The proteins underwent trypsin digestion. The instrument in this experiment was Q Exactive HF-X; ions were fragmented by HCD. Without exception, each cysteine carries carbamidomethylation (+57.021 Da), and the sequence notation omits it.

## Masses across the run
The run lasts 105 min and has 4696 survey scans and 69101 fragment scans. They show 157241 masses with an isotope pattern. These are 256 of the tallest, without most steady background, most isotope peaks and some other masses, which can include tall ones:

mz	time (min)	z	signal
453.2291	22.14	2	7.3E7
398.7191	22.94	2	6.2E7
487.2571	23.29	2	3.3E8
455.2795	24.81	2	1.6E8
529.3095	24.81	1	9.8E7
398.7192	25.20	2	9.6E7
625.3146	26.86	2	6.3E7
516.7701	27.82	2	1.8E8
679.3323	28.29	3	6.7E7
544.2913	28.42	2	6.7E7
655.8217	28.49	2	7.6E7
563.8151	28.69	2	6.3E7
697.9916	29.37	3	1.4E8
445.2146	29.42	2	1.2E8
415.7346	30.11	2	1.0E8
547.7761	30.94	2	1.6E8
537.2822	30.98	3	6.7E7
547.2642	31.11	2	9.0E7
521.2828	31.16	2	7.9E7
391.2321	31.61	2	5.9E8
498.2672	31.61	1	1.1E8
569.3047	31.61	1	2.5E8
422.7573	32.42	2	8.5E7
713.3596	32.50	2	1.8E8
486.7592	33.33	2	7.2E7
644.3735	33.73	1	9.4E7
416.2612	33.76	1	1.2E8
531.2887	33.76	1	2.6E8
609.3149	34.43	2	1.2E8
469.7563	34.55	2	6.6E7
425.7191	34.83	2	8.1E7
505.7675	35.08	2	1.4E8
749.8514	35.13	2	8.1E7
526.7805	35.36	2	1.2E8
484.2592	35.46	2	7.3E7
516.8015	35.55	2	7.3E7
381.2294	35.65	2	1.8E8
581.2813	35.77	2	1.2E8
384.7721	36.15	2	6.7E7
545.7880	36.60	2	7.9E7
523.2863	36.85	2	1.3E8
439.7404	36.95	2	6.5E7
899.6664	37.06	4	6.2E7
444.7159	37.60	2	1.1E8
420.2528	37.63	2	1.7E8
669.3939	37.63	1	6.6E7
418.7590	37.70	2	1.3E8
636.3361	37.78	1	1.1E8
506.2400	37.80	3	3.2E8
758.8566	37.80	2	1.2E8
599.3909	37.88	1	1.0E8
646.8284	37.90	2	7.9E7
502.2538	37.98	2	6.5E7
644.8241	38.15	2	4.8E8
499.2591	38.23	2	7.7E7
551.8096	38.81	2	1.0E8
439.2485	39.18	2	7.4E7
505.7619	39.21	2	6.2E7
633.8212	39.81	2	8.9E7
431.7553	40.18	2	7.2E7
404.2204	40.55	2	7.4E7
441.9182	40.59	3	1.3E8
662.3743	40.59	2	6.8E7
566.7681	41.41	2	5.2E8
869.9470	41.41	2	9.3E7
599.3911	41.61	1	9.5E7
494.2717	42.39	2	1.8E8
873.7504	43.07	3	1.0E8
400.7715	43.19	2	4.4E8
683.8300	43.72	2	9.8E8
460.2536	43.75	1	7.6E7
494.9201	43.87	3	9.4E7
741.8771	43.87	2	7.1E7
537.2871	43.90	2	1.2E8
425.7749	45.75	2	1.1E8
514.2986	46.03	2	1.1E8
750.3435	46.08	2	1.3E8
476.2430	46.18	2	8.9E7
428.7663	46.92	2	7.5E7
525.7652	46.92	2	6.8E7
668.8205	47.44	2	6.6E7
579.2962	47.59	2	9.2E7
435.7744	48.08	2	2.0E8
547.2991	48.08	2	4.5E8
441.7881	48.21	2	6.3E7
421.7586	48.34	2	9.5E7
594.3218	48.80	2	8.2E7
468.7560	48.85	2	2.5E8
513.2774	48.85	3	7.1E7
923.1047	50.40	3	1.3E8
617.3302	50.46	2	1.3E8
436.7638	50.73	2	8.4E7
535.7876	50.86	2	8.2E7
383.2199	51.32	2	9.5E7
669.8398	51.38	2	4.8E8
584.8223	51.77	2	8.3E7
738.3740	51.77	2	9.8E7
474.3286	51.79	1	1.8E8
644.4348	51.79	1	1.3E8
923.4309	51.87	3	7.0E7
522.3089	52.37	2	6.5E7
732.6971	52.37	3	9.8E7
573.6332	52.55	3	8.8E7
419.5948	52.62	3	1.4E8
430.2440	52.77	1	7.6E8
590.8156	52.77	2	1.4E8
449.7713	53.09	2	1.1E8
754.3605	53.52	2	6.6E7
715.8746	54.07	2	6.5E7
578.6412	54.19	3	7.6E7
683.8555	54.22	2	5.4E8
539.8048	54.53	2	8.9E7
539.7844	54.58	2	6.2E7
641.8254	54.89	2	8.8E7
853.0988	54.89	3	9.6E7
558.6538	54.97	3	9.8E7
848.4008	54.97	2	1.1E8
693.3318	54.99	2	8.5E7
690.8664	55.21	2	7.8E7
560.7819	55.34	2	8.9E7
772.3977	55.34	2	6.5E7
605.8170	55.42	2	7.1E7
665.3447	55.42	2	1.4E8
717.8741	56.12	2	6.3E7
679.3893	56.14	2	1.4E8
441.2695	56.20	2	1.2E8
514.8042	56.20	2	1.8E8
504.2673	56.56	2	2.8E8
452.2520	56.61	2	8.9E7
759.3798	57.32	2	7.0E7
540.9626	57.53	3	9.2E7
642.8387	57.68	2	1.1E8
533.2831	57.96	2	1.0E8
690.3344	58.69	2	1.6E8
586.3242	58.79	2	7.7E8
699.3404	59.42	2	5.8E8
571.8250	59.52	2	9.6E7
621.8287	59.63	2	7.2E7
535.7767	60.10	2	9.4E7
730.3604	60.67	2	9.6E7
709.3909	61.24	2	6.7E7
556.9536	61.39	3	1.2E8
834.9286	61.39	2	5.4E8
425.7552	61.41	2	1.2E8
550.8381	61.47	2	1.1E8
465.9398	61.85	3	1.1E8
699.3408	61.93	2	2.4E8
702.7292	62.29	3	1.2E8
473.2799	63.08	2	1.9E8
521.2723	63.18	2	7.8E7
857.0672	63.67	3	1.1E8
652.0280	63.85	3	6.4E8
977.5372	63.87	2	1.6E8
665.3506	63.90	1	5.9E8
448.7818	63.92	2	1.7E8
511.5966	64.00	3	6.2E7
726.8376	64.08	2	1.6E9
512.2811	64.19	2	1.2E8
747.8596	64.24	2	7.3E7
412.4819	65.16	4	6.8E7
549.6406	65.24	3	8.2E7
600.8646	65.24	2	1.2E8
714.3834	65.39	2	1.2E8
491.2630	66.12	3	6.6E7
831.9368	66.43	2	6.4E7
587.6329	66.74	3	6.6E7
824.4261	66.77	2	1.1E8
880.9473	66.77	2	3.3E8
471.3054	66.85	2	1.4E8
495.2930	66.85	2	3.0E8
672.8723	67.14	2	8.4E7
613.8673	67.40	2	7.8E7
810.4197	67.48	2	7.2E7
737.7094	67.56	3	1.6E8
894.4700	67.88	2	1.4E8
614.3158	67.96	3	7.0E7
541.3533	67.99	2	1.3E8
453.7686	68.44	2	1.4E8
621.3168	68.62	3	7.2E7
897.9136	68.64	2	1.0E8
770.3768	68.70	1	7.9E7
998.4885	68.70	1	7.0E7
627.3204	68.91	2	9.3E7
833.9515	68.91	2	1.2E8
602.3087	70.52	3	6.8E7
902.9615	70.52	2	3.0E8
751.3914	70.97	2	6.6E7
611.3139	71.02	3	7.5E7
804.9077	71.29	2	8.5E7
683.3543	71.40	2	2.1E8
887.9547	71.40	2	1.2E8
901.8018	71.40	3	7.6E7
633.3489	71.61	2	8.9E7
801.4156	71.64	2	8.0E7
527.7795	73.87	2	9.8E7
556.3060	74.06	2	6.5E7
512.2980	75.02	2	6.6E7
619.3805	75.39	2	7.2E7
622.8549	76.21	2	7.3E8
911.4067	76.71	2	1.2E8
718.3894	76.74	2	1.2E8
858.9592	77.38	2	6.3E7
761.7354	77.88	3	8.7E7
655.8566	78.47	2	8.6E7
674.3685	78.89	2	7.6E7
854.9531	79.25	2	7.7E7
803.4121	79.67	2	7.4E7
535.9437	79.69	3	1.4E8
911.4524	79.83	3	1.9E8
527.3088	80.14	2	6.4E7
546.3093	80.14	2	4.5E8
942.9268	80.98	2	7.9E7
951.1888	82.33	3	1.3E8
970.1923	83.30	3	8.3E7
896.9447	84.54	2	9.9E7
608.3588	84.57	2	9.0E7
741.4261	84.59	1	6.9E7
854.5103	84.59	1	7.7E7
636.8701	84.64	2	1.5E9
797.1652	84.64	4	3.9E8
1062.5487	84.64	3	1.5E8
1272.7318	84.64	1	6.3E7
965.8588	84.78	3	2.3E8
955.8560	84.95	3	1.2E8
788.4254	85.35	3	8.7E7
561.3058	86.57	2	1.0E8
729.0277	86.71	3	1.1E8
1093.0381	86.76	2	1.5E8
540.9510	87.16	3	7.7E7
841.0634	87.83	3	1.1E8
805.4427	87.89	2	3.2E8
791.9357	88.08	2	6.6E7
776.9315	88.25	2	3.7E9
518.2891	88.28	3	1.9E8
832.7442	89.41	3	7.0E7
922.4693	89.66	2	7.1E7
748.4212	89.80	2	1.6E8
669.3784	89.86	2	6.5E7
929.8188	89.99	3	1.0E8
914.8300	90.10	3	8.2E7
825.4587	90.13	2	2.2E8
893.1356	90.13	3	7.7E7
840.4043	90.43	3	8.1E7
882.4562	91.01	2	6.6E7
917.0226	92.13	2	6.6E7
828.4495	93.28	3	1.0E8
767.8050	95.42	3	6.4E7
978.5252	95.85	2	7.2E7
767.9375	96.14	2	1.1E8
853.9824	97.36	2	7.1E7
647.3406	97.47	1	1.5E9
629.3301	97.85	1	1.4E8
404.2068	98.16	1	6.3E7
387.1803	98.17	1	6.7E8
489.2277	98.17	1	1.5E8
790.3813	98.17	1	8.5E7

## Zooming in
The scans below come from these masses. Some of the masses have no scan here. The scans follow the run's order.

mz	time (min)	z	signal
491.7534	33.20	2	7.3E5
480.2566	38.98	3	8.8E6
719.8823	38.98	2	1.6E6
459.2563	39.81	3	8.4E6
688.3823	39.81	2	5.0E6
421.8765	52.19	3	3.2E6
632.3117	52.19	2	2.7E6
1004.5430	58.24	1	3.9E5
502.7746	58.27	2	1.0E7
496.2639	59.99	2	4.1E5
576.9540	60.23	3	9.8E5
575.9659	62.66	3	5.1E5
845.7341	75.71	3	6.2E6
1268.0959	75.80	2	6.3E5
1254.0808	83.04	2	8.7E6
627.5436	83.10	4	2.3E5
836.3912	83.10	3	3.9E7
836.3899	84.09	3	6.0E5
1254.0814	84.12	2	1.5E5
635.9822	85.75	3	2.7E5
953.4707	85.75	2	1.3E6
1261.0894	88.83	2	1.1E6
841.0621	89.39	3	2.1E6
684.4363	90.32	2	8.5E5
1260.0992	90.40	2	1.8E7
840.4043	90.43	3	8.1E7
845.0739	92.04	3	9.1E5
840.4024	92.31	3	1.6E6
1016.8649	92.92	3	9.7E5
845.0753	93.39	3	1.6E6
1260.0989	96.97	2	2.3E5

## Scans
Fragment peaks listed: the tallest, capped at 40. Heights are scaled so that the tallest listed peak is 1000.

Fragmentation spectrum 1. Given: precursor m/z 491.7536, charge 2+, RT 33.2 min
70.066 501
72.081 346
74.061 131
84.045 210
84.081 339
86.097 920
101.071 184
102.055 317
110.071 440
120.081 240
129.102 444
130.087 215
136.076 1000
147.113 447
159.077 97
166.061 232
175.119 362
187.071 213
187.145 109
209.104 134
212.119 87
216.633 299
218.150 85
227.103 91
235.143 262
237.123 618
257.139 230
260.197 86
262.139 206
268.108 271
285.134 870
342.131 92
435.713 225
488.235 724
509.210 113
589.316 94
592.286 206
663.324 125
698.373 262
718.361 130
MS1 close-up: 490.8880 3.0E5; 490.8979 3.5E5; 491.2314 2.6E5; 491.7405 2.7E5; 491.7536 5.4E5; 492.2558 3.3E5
Fragment matches: no ion series assigned
Sequence: none found

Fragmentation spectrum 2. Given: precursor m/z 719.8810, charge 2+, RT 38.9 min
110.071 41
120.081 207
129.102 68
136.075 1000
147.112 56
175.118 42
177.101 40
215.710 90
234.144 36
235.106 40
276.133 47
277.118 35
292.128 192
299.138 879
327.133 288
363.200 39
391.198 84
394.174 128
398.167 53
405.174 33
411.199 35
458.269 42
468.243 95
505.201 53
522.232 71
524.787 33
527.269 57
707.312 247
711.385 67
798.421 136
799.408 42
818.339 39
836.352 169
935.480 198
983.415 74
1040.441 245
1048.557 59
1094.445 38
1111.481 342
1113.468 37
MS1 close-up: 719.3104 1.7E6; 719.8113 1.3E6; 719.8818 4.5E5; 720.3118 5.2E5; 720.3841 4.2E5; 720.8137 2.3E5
Fragment matches:
- y1+, 175.118
- y4+, 527.269
- y6+, 711.385
- y7+, 798.421
- y8+, 935.480
- y8++, 468.243
- y9+, 1048.557
- y9++, 524.787
- b3+, 292.128
- b4+, 391.198
- b8+, 799.408
- a4+, 363.200
- Imm-H, 110.071
- Imm-F, 120.081
Sequence: SGFVIHSAIHQSR
Certainty: 99%

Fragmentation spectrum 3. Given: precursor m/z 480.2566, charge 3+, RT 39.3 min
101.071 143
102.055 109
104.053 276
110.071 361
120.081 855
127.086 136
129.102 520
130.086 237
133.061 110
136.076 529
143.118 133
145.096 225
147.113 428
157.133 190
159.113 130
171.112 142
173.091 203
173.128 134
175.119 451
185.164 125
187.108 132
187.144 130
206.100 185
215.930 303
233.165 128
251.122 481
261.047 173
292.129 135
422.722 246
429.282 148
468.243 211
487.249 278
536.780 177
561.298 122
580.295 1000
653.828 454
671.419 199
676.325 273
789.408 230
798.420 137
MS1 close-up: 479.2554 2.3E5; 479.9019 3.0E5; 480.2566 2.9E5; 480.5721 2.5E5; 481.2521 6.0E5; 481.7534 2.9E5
Same neutral mass as scan 2, in a different charge state and at about the same time. Shared peaks include that scan's b3+, y1+, y7+ and y8++.
Fragment matches:
- y1+, 175.119
- y7+, 798.420
- y8++, 468.243
- b3+, 292.129
- b11-H2O++, 580.295
- Imm-Q, 101.071
- Imm-H, 110.071
- Imm-F, 120.081
Sequence: SGFVIHSAIHQSR
Certainty: 90%

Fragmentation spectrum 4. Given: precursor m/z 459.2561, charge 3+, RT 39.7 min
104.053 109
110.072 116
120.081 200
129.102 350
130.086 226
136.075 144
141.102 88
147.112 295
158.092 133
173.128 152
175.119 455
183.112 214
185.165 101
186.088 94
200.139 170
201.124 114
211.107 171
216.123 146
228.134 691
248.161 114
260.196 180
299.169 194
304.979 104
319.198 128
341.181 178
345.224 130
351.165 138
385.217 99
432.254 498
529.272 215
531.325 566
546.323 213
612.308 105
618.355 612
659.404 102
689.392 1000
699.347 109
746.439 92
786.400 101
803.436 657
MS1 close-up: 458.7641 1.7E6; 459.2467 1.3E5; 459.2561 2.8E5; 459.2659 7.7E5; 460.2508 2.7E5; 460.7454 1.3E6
Fragment matches:
- y1+, 147.112
- y2+, 248.161
- y3+, 319.198
- y5+, 546.323
- y6+, 659.404
- y7+, 746.439
- b3+, 385.217
- b5+, 529.272
- y1-H2O+, 129.102
- y1-NH3+, 130.086
- b6-H2O+, 612.308
- b7-H2O+, 699.347
Sequence: REVSGTSLNLATK
Certainty: 99%

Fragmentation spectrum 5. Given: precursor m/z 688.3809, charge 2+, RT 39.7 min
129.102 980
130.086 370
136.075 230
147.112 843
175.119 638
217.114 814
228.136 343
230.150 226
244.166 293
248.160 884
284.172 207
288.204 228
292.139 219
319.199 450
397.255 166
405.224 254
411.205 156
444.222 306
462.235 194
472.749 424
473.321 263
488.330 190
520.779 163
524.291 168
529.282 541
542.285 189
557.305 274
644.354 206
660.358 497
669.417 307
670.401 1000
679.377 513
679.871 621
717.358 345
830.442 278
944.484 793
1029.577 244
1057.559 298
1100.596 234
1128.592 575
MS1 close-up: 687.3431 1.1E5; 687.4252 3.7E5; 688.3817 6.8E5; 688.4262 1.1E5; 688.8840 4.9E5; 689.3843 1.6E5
The same neutral mass as scan 4, at another charge and at about the same time. Shared peaks include that scan's b5+, y1+, y2+ and y3+.
Fragment matches:
- y1+, 147.112
- y2+, 248.160
- y3+, 319.199
- b5+, 529.282
- b7+, 717.358
- b8+, 830.442
- b9+, 944.484
- b9++, 472.749
- b10+, 1057.559
- b11+, 1128.592
- y1-H2O+, 129.102
- y1-NH3+, 130.086
- y2-H2O+, 230.150
- b10-NH3++, 520.779
- a10+, 1029.577
- precursor-H2O++, 679.377
- precursor-NH3++, 679.871
- int LN, 228.136
Sequence: REVSGTSLNLATK
Certainty: 99%

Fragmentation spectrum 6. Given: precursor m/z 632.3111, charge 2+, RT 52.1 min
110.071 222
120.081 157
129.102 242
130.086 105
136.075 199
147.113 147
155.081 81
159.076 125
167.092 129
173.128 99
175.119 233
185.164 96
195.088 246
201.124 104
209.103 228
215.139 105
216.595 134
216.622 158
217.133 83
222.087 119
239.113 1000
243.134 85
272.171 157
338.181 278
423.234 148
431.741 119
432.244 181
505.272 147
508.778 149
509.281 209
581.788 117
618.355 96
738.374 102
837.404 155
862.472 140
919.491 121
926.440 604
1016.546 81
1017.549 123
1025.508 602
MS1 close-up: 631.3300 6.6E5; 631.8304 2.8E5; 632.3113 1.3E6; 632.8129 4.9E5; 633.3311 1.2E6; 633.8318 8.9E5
Fragment matches:
- y1+, 175.119
- y3+, 423.234
- y6+, 738.374
- y8+, 926.440
- y9+, 1025.508
- y10++, 581.788
- b2+, 239.113
- b3+, 338.181
- int SI-CO, 173.128
- int SI, 201.124
- Imm-H, 110.071
- Imm-F, 120.081
Sequence: THVGMSIDTFR
Certainty: 99%

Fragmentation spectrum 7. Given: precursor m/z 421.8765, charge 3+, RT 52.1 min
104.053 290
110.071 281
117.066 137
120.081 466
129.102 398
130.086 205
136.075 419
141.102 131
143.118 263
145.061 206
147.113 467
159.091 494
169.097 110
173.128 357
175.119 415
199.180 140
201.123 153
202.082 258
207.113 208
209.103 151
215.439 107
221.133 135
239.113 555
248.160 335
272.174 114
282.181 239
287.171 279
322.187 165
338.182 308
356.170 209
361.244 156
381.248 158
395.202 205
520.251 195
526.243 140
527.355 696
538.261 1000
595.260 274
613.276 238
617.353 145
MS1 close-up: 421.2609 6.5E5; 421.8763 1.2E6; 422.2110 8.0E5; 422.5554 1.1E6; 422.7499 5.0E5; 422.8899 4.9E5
Same neutral mass as scan 6, at another charge and at about the same time. Shared peaks include that scan's b2+, b3+ and y1+.
Fragment matches:
- y1+, 175.119
- y2+, 322.187
- y4+, 538.261
- b2+, 239.113
- b3+, 338.182
- b4+, 395.202
- b5+, 526.243
- b6+, 613.276
- y4-H2O+, 520.251
- b6-H2O+, 595.260
- int SI-CO, 173.128
- int SI, 201.123
- Imm-M, 104.053
- Imm-H, 110.071
- Imm-F, 120.081
Sequence: THVGMSIDTFR
Certainty: 99%

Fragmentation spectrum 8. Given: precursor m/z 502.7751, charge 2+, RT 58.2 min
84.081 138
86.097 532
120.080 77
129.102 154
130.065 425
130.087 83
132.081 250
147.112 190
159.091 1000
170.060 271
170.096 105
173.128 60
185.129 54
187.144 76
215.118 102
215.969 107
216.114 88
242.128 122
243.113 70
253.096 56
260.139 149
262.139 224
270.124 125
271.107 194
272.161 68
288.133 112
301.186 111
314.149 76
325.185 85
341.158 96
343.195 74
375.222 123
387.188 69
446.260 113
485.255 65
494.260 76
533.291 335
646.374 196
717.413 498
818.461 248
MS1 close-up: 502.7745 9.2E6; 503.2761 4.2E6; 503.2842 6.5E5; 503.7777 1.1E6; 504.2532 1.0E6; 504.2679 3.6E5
Fragment matches:
- y1+, 147.112
- y2+, 262.139
- y3+, 375.222
- y4+, 446.260
- y5+, 533.291
- y6+, 646.374
- y7+, 717.413
- y8+, 818.461
- b2+, 288.133
- y1-H2O+, 129.102
- y1-NH3+, 130.087
- y4-NH3++, 215.118
- b2-H2O+, 270.124
- b3-H2O+, 341.158
- a2+, 260.139
- precursor-NH3++, 494.260
- int AI, 185.129
- int AIS, 272.161
- int AISA, 343.195
- int SALD, 387.188
- Imm-K-NH3, 84.081
- Imm-L/I, 86.097
- Imm-W, 159.091
Sequence: WTAISALDK
Certainty: 99%

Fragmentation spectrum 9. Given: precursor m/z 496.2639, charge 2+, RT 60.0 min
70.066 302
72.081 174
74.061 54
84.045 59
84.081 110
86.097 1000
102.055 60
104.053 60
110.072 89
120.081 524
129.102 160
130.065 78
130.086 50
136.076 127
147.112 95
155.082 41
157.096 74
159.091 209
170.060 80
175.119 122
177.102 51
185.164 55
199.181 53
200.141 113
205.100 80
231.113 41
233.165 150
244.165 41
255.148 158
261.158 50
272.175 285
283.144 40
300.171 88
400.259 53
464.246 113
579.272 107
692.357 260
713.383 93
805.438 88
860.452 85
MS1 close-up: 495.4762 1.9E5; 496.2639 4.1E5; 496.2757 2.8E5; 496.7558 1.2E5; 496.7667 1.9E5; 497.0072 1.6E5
Fragment matches:
- y1+, 175.119
- y5+, 579.272
- y6+, 692.357
- y7+, 805.438
- b2+, 300.171
- a2+, 272.175
- Imm-T, 74.061
- Imm-L/I, 86.097
- Imm-W, 159.091
Sequence: WLLD(me)TSSR
Certainty: 60%
Next best: none of these [40%]

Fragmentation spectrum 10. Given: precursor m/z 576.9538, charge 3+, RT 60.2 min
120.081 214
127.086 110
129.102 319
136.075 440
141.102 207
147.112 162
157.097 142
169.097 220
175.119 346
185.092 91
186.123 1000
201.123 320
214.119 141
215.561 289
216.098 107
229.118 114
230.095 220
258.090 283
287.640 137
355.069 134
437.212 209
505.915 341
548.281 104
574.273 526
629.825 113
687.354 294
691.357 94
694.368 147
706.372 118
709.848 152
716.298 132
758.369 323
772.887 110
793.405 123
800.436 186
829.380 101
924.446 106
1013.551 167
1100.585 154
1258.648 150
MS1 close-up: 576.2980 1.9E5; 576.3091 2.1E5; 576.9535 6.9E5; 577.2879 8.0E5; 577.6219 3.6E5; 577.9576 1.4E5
Fragment matches: no ion series assigned
Sequence: unassigned

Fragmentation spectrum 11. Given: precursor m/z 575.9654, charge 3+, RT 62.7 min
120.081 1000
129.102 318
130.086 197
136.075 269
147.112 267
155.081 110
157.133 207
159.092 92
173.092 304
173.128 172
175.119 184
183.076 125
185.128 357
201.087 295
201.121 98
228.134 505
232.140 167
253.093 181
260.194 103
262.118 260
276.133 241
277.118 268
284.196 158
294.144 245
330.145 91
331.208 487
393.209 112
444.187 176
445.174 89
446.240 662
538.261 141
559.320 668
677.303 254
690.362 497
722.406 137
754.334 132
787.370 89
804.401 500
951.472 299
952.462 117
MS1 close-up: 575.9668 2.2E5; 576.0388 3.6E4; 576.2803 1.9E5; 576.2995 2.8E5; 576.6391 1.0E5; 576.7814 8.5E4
Fragment matches:
- y1+, 147.112
- y2+, 260.194
- y6+, 722.406
- b2+, 253.093
- b5+, 538.261
- b7+, 754.334
- b12++, 677.303
- y1-H2O+, 129.102
- y1-NH3+, 130.086
- Imm-Y, 136.075
Sequence: HDSVVSEHIAYDLLK
Certainty: 99%
Further peaks fit a co-eluting peptide: EAFNMIDVGR (2+, m/z 576.28): y1+ 175.119, b2+ 201.087, y2+ 232.140, y3+ 331.208, y5+ 559.320, y6+ 690.362, y7+ 804.401, y8+ 951.472

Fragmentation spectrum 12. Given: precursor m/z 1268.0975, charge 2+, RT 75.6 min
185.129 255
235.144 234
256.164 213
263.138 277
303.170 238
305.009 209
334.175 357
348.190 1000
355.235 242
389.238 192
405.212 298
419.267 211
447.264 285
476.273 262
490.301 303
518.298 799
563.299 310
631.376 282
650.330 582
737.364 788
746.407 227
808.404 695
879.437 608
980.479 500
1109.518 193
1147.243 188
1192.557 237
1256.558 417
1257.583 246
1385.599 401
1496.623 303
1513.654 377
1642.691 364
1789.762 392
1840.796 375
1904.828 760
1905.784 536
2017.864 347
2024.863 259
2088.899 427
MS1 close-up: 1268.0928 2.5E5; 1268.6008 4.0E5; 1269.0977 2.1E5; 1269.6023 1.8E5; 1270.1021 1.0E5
Fragment matches: no ion series assigned
Sequence: not identified

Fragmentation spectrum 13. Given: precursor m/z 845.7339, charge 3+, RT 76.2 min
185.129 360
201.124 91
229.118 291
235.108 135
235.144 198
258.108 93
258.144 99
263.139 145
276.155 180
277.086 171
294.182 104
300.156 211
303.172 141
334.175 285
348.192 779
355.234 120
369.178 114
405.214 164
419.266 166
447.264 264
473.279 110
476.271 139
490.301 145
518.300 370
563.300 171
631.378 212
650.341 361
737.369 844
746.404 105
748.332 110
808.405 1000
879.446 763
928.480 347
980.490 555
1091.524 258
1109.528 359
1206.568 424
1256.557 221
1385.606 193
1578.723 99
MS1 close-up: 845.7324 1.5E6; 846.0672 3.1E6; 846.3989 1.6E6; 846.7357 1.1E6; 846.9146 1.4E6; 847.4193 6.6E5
Fragment matches: no ion series assigned
Sequence: no reliable match

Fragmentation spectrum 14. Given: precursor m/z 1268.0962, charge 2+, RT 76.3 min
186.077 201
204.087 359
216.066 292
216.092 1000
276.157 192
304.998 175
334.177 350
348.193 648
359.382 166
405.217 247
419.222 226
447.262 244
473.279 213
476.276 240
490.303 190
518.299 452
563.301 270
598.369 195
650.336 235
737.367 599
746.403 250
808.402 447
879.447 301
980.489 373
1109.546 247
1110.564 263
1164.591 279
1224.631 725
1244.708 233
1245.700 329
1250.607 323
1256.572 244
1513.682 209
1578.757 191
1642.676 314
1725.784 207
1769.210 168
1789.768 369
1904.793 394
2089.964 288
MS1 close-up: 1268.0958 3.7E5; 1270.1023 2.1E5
Fragment matches: no ion series assigned
Sequence: no confident match

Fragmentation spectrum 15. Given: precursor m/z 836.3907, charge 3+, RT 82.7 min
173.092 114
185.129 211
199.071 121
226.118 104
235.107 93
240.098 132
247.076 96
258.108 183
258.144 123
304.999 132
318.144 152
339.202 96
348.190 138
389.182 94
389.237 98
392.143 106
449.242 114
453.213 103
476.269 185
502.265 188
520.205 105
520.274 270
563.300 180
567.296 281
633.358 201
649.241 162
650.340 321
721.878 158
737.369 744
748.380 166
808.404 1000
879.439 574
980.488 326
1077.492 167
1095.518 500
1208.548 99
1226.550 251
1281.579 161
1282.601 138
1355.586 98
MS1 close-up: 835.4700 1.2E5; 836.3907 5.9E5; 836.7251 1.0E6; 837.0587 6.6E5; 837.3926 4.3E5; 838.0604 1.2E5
Fragment matches:
- y3+, 389.237
- y4+, 476.269
- y5+, 563.300
- y6+, 650.340
- y7+, 737.369
- y8+, 808.404
- y9+, 879.439
- y10+, 980.488
- y11+, 1095.518
- y12+, 1226.550
- y13+, 1355.586
- b2+, 185.129
- b3+, 348.190
- y2-H2O+, 258.144
- y11-H2O+, 1077.492
- y12-H2O+, 1208.548
- int TA, 173.092
- int AY, 235.107
- int MD, 247.076
- int DFE, 392.143
Sequence: LAYVALDFEQ(deam)EMDTAASSSSLEK isolated at M+1
Certainty: 80%
Next best: LAYVALDFEQEMDTAASSSSLEK isolated at M+2 [10%]
A deamidated peptide is hard to tell from a heavier isotope of the unmodified one.

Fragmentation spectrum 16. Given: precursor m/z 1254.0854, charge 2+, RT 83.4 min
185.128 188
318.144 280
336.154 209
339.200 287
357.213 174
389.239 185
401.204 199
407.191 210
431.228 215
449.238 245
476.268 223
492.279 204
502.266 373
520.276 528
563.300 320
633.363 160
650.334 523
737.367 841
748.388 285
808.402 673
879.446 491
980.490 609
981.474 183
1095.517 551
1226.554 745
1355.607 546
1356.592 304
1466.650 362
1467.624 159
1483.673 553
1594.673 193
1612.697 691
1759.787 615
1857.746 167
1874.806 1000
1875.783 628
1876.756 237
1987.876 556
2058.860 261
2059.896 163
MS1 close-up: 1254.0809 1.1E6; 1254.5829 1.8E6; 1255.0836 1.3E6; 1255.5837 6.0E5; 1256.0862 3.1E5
Fragment matches:
- y3+, 389.239
- y4+, 476.268
- y5+, 563.300
- y6+, 650.334
- y7+, 737.367
- y8+, 808.402
- y9+, 879.446
- y10+, 980.490
- y11+, 1095.517
- y12+, 1226.554
- y13+, 1355.607
- y14+, 1483.673
- y15+, 1612.697
- y16+, 1759.787
- y17+, 1874.806
- y18+, 1987.876
- b2+, 185.128
- y15-H2O+, 1594.673
Sequence: LAYVALDFEQEMDTAASSSSLEK isolated at M+2
Certainty: 90%

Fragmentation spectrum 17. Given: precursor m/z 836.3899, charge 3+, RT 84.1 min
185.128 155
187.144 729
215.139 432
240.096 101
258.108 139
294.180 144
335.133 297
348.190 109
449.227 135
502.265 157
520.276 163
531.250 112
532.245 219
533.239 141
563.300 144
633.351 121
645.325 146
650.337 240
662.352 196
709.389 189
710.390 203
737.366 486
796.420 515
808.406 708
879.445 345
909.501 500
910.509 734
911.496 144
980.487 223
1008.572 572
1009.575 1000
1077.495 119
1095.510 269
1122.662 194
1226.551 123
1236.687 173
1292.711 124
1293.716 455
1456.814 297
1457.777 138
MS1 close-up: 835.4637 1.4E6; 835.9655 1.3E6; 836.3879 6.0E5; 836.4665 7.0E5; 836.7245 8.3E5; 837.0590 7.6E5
Fragment matches:
- y5+, 563.300
- y6+, 650.337
- y7+, 737.366
- y8+, 808.406
- y9+, 879.445
- y10+, 980.487
- y11+, 1095.510
- y12+, 1226.551
- b2+, 185.128
- b3+, 348.190
- y11-H2O+, 1077.495
Sequence: LAYVALDFEQ(deam)EMDTAASSSSLEK isolated at M+1
Certainty: 80%
Next best: LAYVALDFEQEMDTAASSSSLEK isolated at M+2 [10%]
A deamidated peptide is hard to tell from a heavier isotope of the unmodified one.

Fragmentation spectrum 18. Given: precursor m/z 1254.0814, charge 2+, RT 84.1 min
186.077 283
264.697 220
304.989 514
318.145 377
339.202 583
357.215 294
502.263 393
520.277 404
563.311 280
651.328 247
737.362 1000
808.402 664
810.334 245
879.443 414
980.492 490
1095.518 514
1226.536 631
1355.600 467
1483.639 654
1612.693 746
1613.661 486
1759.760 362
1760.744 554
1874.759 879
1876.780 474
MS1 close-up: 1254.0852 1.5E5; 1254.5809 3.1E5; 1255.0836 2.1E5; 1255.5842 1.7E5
Fragment matches:
- y5+, 563.311
- y7+, 737.362
- y8+, 808.402
- y9+, 879.443
- y10+, 980.492
- y11+, 1095.518
- y12+, 1226.536
- y13+, 1355.600
- y14+, 1483.639
- y15+, 1612.693
- y16+, 1759.760
- y17+, 1874.759
Sequence: LAYVALDFEQEMDTAASSSSLEK isolated at M+2
Certainty: 85%
Next best: none of these [15%]

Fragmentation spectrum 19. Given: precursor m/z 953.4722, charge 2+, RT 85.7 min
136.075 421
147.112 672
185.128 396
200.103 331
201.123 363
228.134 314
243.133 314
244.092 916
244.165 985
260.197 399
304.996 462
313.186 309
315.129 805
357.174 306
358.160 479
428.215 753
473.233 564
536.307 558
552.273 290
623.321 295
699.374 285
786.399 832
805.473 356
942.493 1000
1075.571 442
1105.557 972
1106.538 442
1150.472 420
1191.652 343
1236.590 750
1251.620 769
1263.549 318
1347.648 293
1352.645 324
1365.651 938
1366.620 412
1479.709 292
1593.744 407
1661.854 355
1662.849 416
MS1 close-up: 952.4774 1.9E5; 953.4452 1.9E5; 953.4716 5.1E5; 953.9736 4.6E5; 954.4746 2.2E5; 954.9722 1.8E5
Fragment matches:
- y1+, 147.112
- y2+, 260.197
- y4+, 536.307
- y5+, 699.374
- y6+, 786.399
- y8+, 942.493
- y9+, 1105.557
- y10+, 1236.590
- y11+, 1365.651
- y13+, 1593.744
- b2+, 185.128
- b3+, 313.186
- b4+, 428.215
- y11-H2O+, 1347.648
- int AQ, 200.103
- int LE, 243.133
- int QD, 244.092
- int AQD, 315.129
- int QDL, 357.174
- int DLE, 358.160
- Imm-Y, 136.075
Sequence: IAQDLEMYGVSYFEIK
Certainty: 99%

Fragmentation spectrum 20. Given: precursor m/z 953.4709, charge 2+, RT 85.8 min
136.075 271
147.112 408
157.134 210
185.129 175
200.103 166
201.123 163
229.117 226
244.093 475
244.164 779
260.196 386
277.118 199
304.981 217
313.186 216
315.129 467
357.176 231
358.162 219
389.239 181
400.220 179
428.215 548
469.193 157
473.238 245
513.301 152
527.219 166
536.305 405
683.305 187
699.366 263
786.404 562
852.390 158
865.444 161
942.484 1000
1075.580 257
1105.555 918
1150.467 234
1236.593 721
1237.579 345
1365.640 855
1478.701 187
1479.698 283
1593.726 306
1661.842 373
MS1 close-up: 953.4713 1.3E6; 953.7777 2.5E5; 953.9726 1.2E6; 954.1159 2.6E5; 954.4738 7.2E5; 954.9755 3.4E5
The same precursor as scan 19 and at about the same time. Recurring here: that scan's y4+, y5+, y6+, y8+, y9+, y10+, y11+ and y13+.
Fragment matches:
- y1+, 147.112
- y2+, 260.196
- y3+, 389.239
- y4+, 536.305
- y5+, 699.366
- y6+, 786.404
- y8+, 942.484
- y9+, 1105.555
- y10+, 1236.593
- y11+, 1365.640
- y12+, 1478.701
- y13+, 1593.726
- b2+, 185.129
- b3+, 313.186
- b4+, 428.215
- y14-H2O++, 852.390
- a2+, 157.134
- a4+, 400.220
- int AQ, 200.103
- int DL-CO, 201.123
- int DL, 229.117
- int QD, 244.093
- int FE, 277.118
- int AQD, 315.129
- int QDL, 357.176
- int DLE, 358.162
- Imm-Y, 136.075
- y12+ M+1, 1479.698
Sequence: IAQDLEMYGVSYFEIK
Certainty: 99%

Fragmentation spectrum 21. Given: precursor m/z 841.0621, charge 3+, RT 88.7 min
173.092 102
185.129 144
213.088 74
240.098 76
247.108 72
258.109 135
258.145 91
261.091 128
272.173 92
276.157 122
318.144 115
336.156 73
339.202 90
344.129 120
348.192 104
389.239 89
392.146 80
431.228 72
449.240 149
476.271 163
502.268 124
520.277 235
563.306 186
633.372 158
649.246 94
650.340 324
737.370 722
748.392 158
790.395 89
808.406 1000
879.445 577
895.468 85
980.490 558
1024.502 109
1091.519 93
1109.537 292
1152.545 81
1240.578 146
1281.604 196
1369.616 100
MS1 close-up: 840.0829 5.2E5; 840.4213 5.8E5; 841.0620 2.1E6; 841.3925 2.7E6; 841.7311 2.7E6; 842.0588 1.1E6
Fragment matches:
- y2+, 276.157
- y3+, 389.239
- y4+, 476.271
- y5+, 563.306
- y6+, 650.340
- y7+, 737.370
- y8+, 808.406
- y9+, 879.445
- y10+, 980.490
- b2+, 185.129
- b3+, 348.192
- y2-H2O+, 258.145
- y8-H2O+, 790.395
- int TA, 173.092
- int EQ-H2O, 240.098
- int EQ, 258.109
- int DFE, 392.146
Sequence: LAYVALDFEQEM(ox)DTAASSSSLEK
Certainty: 99%

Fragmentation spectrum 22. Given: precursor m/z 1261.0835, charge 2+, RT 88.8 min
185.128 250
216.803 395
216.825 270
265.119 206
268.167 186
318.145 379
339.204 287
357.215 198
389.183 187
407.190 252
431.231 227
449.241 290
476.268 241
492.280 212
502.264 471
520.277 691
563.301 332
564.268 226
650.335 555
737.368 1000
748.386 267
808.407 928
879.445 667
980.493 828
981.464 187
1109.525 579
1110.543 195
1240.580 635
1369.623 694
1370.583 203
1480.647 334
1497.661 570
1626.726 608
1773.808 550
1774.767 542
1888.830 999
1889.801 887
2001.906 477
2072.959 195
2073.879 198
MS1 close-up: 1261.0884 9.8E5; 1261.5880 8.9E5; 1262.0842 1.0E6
The same neutral mass as scan 21, in a different charge state and at about the same time. Shared peaks include scan 21's b2+, y4+, y5+, y6+, y7+, y8+, y9+ and y10+.
Fragment matches:
- y4+, 476.268
- y5+, 563.301
- y6+, 650.335
- y7+, 737.368
- y8+, 808.407
- y9+, 879.445
- y10+, 980.493
- b2+, 185.128
Sequence: LAYVALDFEQEM(ox)DTAASSSSLEK
Certainty: 90%

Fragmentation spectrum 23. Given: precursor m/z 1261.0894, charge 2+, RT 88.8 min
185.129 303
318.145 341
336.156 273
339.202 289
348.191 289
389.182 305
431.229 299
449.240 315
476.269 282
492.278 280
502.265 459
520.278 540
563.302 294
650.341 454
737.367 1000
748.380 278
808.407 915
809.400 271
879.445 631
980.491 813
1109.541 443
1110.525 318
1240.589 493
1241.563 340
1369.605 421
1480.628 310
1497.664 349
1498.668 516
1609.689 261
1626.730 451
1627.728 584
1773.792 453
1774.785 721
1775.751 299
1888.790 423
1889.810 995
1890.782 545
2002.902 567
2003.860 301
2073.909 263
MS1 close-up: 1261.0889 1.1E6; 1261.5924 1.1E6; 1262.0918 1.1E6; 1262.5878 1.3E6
Same neutral mass as scan 21, at another charge and at about the same time. Recurring here: scan 21's b3+, y4+, y5+, y6+, y7+, y8+, y9+ and y10+.
Fragment matches:
- y4+, 476.269
- y5+, 563.302
- y6+, 650.341
- y7+, 737.367
- y8+, 808.407
- y9+, 879.445
- y10+, 980.491
- y16+, 1775.751
- y17+, 1890.782
- y18+, 2003.860
- b2+, 185.129
- b3+, 348.191
Sequence: LAYVALDFEQEM(ox)DTAASSSSLEK
Certainty: 99%

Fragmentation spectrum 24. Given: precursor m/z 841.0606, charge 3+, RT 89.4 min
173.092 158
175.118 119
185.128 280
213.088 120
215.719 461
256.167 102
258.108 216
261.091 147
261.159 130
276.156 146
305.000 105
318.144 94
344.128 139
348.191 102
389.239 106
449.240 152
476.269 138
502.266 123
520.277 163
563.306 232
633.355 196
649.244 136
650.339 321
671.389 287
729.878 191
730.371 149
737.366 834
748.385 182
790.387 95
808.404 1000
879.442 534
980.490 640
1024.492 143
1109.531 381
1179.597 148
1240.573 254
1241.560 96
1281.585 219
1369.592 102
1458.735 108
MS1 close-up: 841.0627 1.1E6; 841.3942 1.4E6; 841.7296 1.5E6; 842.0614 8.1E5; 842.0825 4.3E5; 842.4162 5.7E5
The same neutral mass as scan 23, in a different charge state. Recurring here: scan 23's b3+, y4+, y5+, y6+, y7+, y8+, y9+ and y10+.
Fragment matches:
- y2+, 276.156
- y3+, 389.239
- y4+, 476.269
- y5+, 563.306
- y6+, 650.339
- y7+, 737.366
- y8+, 808.404
- y9+, 879.442
- y10+, 980.490
- b2+, 185.128
- b3+, 348.191
- y8-H2O+, 790.387
- int TA, 173.092
- int EQ, 258.108
Sequence: LAYVALDFEQEM(ox)DTAASSSSLEK
Certainty: 99%

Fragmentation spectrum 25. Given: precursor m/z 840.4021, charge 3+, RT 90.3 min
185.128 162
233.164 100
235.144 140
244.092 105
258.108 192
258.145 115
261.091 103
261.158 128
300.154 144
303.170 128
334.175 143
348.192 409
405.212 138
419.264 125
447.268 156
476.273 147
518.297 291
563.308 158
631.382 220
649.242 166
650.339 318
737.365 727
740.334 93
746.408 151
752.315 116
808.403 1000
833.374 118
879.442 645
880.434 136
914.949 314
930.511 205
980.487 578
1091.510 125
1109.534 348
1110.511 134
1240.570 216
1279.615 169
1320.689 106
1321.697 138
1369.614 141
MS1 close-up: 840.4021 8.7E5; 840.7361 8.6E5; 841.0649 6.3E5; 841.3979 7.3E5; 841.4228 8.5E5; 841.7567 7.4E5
Fragment matches: no ion series assigned
Sequence: no confident match

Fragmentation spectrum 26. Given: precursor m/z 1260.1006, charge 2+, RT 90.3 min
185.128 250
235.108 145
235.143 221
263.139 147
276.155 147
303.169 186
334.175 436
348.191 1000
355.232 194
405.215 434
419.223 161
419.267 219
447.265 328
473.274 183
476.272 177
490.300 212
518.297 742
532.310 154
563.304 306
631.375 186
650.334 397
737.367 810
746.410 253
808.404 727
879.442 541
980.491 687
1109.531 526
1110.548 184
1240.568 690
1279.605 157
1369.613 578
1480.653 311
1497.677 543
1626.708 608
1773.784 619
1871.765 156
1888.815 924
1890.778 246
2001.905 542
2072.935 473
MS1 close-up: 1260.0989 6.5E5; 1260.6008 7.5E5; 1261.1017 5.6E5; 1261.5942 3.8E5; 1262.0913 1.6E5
Fragment matches: no ion series assigned
Sequence: not identified

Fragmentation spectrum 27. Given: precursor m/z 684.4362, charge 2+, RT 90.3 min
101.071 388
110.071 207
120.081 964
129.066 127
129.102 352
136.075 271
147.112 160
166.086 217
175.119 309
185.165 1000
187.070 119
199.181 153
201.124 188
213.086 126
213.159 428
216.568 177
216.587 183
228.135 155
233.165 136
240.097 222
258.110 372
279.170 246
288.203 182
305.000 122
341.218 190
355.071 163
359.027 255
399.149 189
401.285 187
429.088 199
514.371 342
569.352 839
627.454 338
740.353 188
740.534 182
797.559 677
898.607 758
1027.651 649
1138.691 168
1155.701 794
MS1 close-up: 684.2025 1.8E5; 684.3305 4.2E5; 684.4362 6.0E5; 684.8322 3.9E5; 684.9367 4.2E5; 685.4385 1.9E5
Fragment matches:
- y1+, 175.119
- y2+, 288.203
- y3+, 401.285
- y4+, 514.371
- y5+, 627.454
- y6+, 740.534
- y7+, 797.559
- y8+, 898.607
- y9+, 1027.651
- y10+, 1155.701
- b2+, 213.159
- b3+, 341.218
- y10-NH3+, 1138.691
- y10-H2O++, 569.352
- a2+, 185.165
- int VQ, 228.135
- int QE-H2O, 240.097
- int QE, 258.110
- Imm-Q, 101.071
Sequence: LVQETGLLLILR
Certainty: 99%

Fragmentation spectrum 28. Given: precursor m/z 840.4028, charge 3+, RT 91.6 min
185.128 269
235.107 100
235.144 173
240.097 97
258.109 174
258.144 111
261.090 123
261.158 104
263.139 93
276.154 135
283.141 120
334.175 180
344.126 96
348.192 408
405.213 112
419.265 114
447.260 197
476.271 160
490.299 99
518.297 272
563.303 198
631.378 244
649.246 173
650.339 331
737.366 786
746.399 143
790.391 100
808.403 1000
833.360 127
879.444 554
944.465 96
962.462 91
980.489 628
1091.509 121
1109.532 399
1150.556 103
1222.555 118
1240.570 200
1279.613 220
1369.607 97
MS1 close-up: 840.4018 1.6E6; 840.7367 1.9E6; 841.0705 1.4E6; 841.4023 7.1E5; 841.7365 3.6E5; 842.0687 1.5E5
Fragment matches: no ion series assigned
Sequence: unassigned

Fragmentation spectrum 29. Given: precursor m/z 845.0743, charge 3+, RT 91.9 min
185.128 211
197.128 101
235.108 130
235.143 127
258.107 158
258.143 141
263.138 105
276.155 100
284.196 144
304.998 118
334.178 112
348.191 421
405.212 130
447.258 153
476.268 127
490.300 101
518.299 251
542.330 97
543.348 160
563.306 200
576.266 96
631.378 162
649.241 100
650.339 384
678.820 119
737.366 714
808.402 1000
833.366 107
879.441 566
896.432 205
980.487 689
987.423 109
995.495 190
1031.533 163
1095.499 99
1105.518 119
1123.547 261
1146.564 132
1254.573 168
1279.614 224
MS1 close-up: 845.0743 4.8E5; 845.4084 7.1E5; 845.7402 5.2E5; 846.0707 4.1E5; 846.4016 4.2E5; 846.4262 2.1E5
Fragment matches:
- y2+, 276.155
- y4+, 476.268
- y5+, 563.306
- y6+, 650.339
- y7+, 737.366
- y8+, 808.402
- y9+, 879.441
- y10+, 980.487
- y11+, 1095.499
- b2+, 185.128
- b3+, 348.191
- b4+, 447.258
- b5+, 518.299
- b6+, 631.378
- y2-H2O+, 258.143
- b10-H2O+, 1146.564
- a5+, 490.300
- int AY, 235.108
- int YV-CO, 235.143
- int EQ, 258.107
- int YV, 263.138
- int VAL, 284.196
- int AYV, 334.178
- int AYVA, 405.212
Sequence: LAYVALD(me)FEQE(me)MDTAASSSSLEK
Certainty: 25%
Next best: LAYVALD(me)FE(me)QEMDTAASSSSLEK [25%]; LAYVALDFE(me)QE(me)MDTAASSSSLEK [15%]; LAYVALD(me)FEQEMD(me)TAASSSSLEK [5%]; none of these [30%]
The doubt is over which residue is modified.

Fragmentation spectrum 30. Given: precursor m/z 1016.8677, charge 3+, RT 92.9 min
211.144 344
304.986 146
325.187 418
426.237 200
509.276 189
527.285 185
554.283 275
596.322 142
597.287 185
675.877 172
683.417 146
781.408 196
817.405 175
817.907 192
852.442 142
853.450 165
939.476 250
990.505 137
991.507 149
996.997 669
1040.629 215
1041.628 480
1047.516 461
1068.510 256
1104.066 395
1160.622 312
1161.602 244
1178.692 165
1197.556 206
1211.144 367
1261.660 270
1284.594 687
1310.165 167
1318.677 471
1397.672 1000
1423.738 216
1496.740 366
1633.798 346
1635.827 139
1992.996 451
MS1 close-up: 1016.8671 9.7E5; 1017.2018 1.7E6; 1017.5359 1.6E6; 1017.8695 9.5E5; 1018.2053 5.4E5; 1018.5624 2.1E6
Fragment matches: no ion series assigned
Sequence: not identified

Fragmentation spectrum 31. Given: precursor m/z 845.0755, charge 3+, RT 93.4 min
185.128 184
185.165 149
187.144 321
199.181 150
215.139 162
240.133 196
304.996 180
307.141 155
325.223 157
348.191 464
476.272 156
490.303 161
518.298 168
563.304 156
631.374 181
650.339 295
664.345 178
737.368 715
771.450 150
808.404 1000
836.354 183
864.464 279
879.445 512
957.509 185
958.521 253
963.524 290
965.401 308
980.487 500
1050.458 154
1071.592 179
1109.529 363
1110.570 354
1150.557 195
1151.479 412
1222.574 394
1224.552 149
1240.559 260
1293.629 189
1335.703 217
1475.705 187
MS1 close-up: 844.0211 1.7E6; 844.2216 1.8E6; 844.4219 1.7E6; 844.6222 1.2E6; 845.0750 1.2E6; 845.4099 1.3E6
Fragment matches: no ion series assigned
Sequence: no reliable match

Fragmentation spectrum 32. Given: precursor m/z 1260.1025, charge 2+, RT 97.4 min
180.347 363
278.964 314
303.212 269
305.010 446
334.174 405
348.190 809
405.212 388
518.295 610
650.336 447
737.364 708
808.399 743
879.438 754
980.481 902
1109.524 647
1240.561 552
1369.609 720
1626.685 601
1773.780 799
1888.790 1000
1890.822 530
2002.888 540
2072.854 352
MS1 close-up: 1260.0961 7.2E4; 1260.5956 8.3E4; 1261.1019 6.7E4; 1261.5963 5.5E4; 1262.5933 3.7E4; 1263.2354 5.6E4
Fragment matches: no ion series assigned
Sequence: unassigned

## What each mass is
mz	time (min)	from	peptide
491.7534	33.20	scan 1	no label
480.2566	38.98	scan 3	SGFVIHSAIHQSR
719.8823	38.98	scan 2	SGFVIHSAIHQSR
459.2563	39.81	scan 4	REVSGTSLNLATK
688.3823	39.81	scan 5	REVSGTSLNLATK
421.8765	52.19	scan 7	THVGMSIDTFR
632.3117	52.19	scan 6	THVGMSIDTFR
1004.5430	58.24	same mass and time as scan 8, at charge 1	WTAISALDK
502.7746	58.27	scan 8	WTAISALDK
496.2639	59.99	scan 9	WLLD(me)TSSR (uncertain)
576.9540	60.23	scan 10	no label
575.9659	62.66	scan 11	HDSVVSEHIAYDLLK
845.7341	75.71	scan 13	no label
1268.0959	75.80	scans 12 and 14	no label
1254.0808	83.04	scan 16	LAYVALDFEQEMDTAASSSSLEK isolated at M+2
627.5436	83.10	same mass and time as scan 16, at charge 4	LAYVALDFEQEMDTAASSSSLEK isolated at M+2
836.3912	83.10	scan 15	LAYVALDFEQ(deam)EMDTAASSSSLEK isolated at M+1 (uncertain)
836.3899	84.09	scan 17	LAYVALDFEQ(deam)EMDTAASSSSLEK isolated at M+1 (uncertain)
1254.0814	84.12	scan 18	LAYVALDFEQEMDTAASSSSLEK isolated at M+2
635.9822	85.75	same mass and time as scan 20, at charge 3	IAQDLEMYGVSYFEIK
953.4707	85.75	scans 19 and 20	IAQDLEMYGVSYFEIK
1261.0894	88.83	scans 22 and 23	LAYVALDFEQEM(ox)DTAASSSSLEK
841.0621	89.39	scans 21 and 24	LAYVALDFEQEM(ox)DTAASSSSLEK
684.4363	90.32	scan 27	LVQETGLLLILR
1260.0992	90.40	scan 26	no label
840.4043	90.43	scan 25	no label
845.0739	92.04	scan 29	LAYVALD(me)FEQE(me)MDTAASSSSLEK (only a guess)
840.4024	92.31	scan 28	no label
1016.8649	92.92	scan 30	no label
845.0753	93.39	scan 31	no label
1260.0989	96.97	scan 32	no label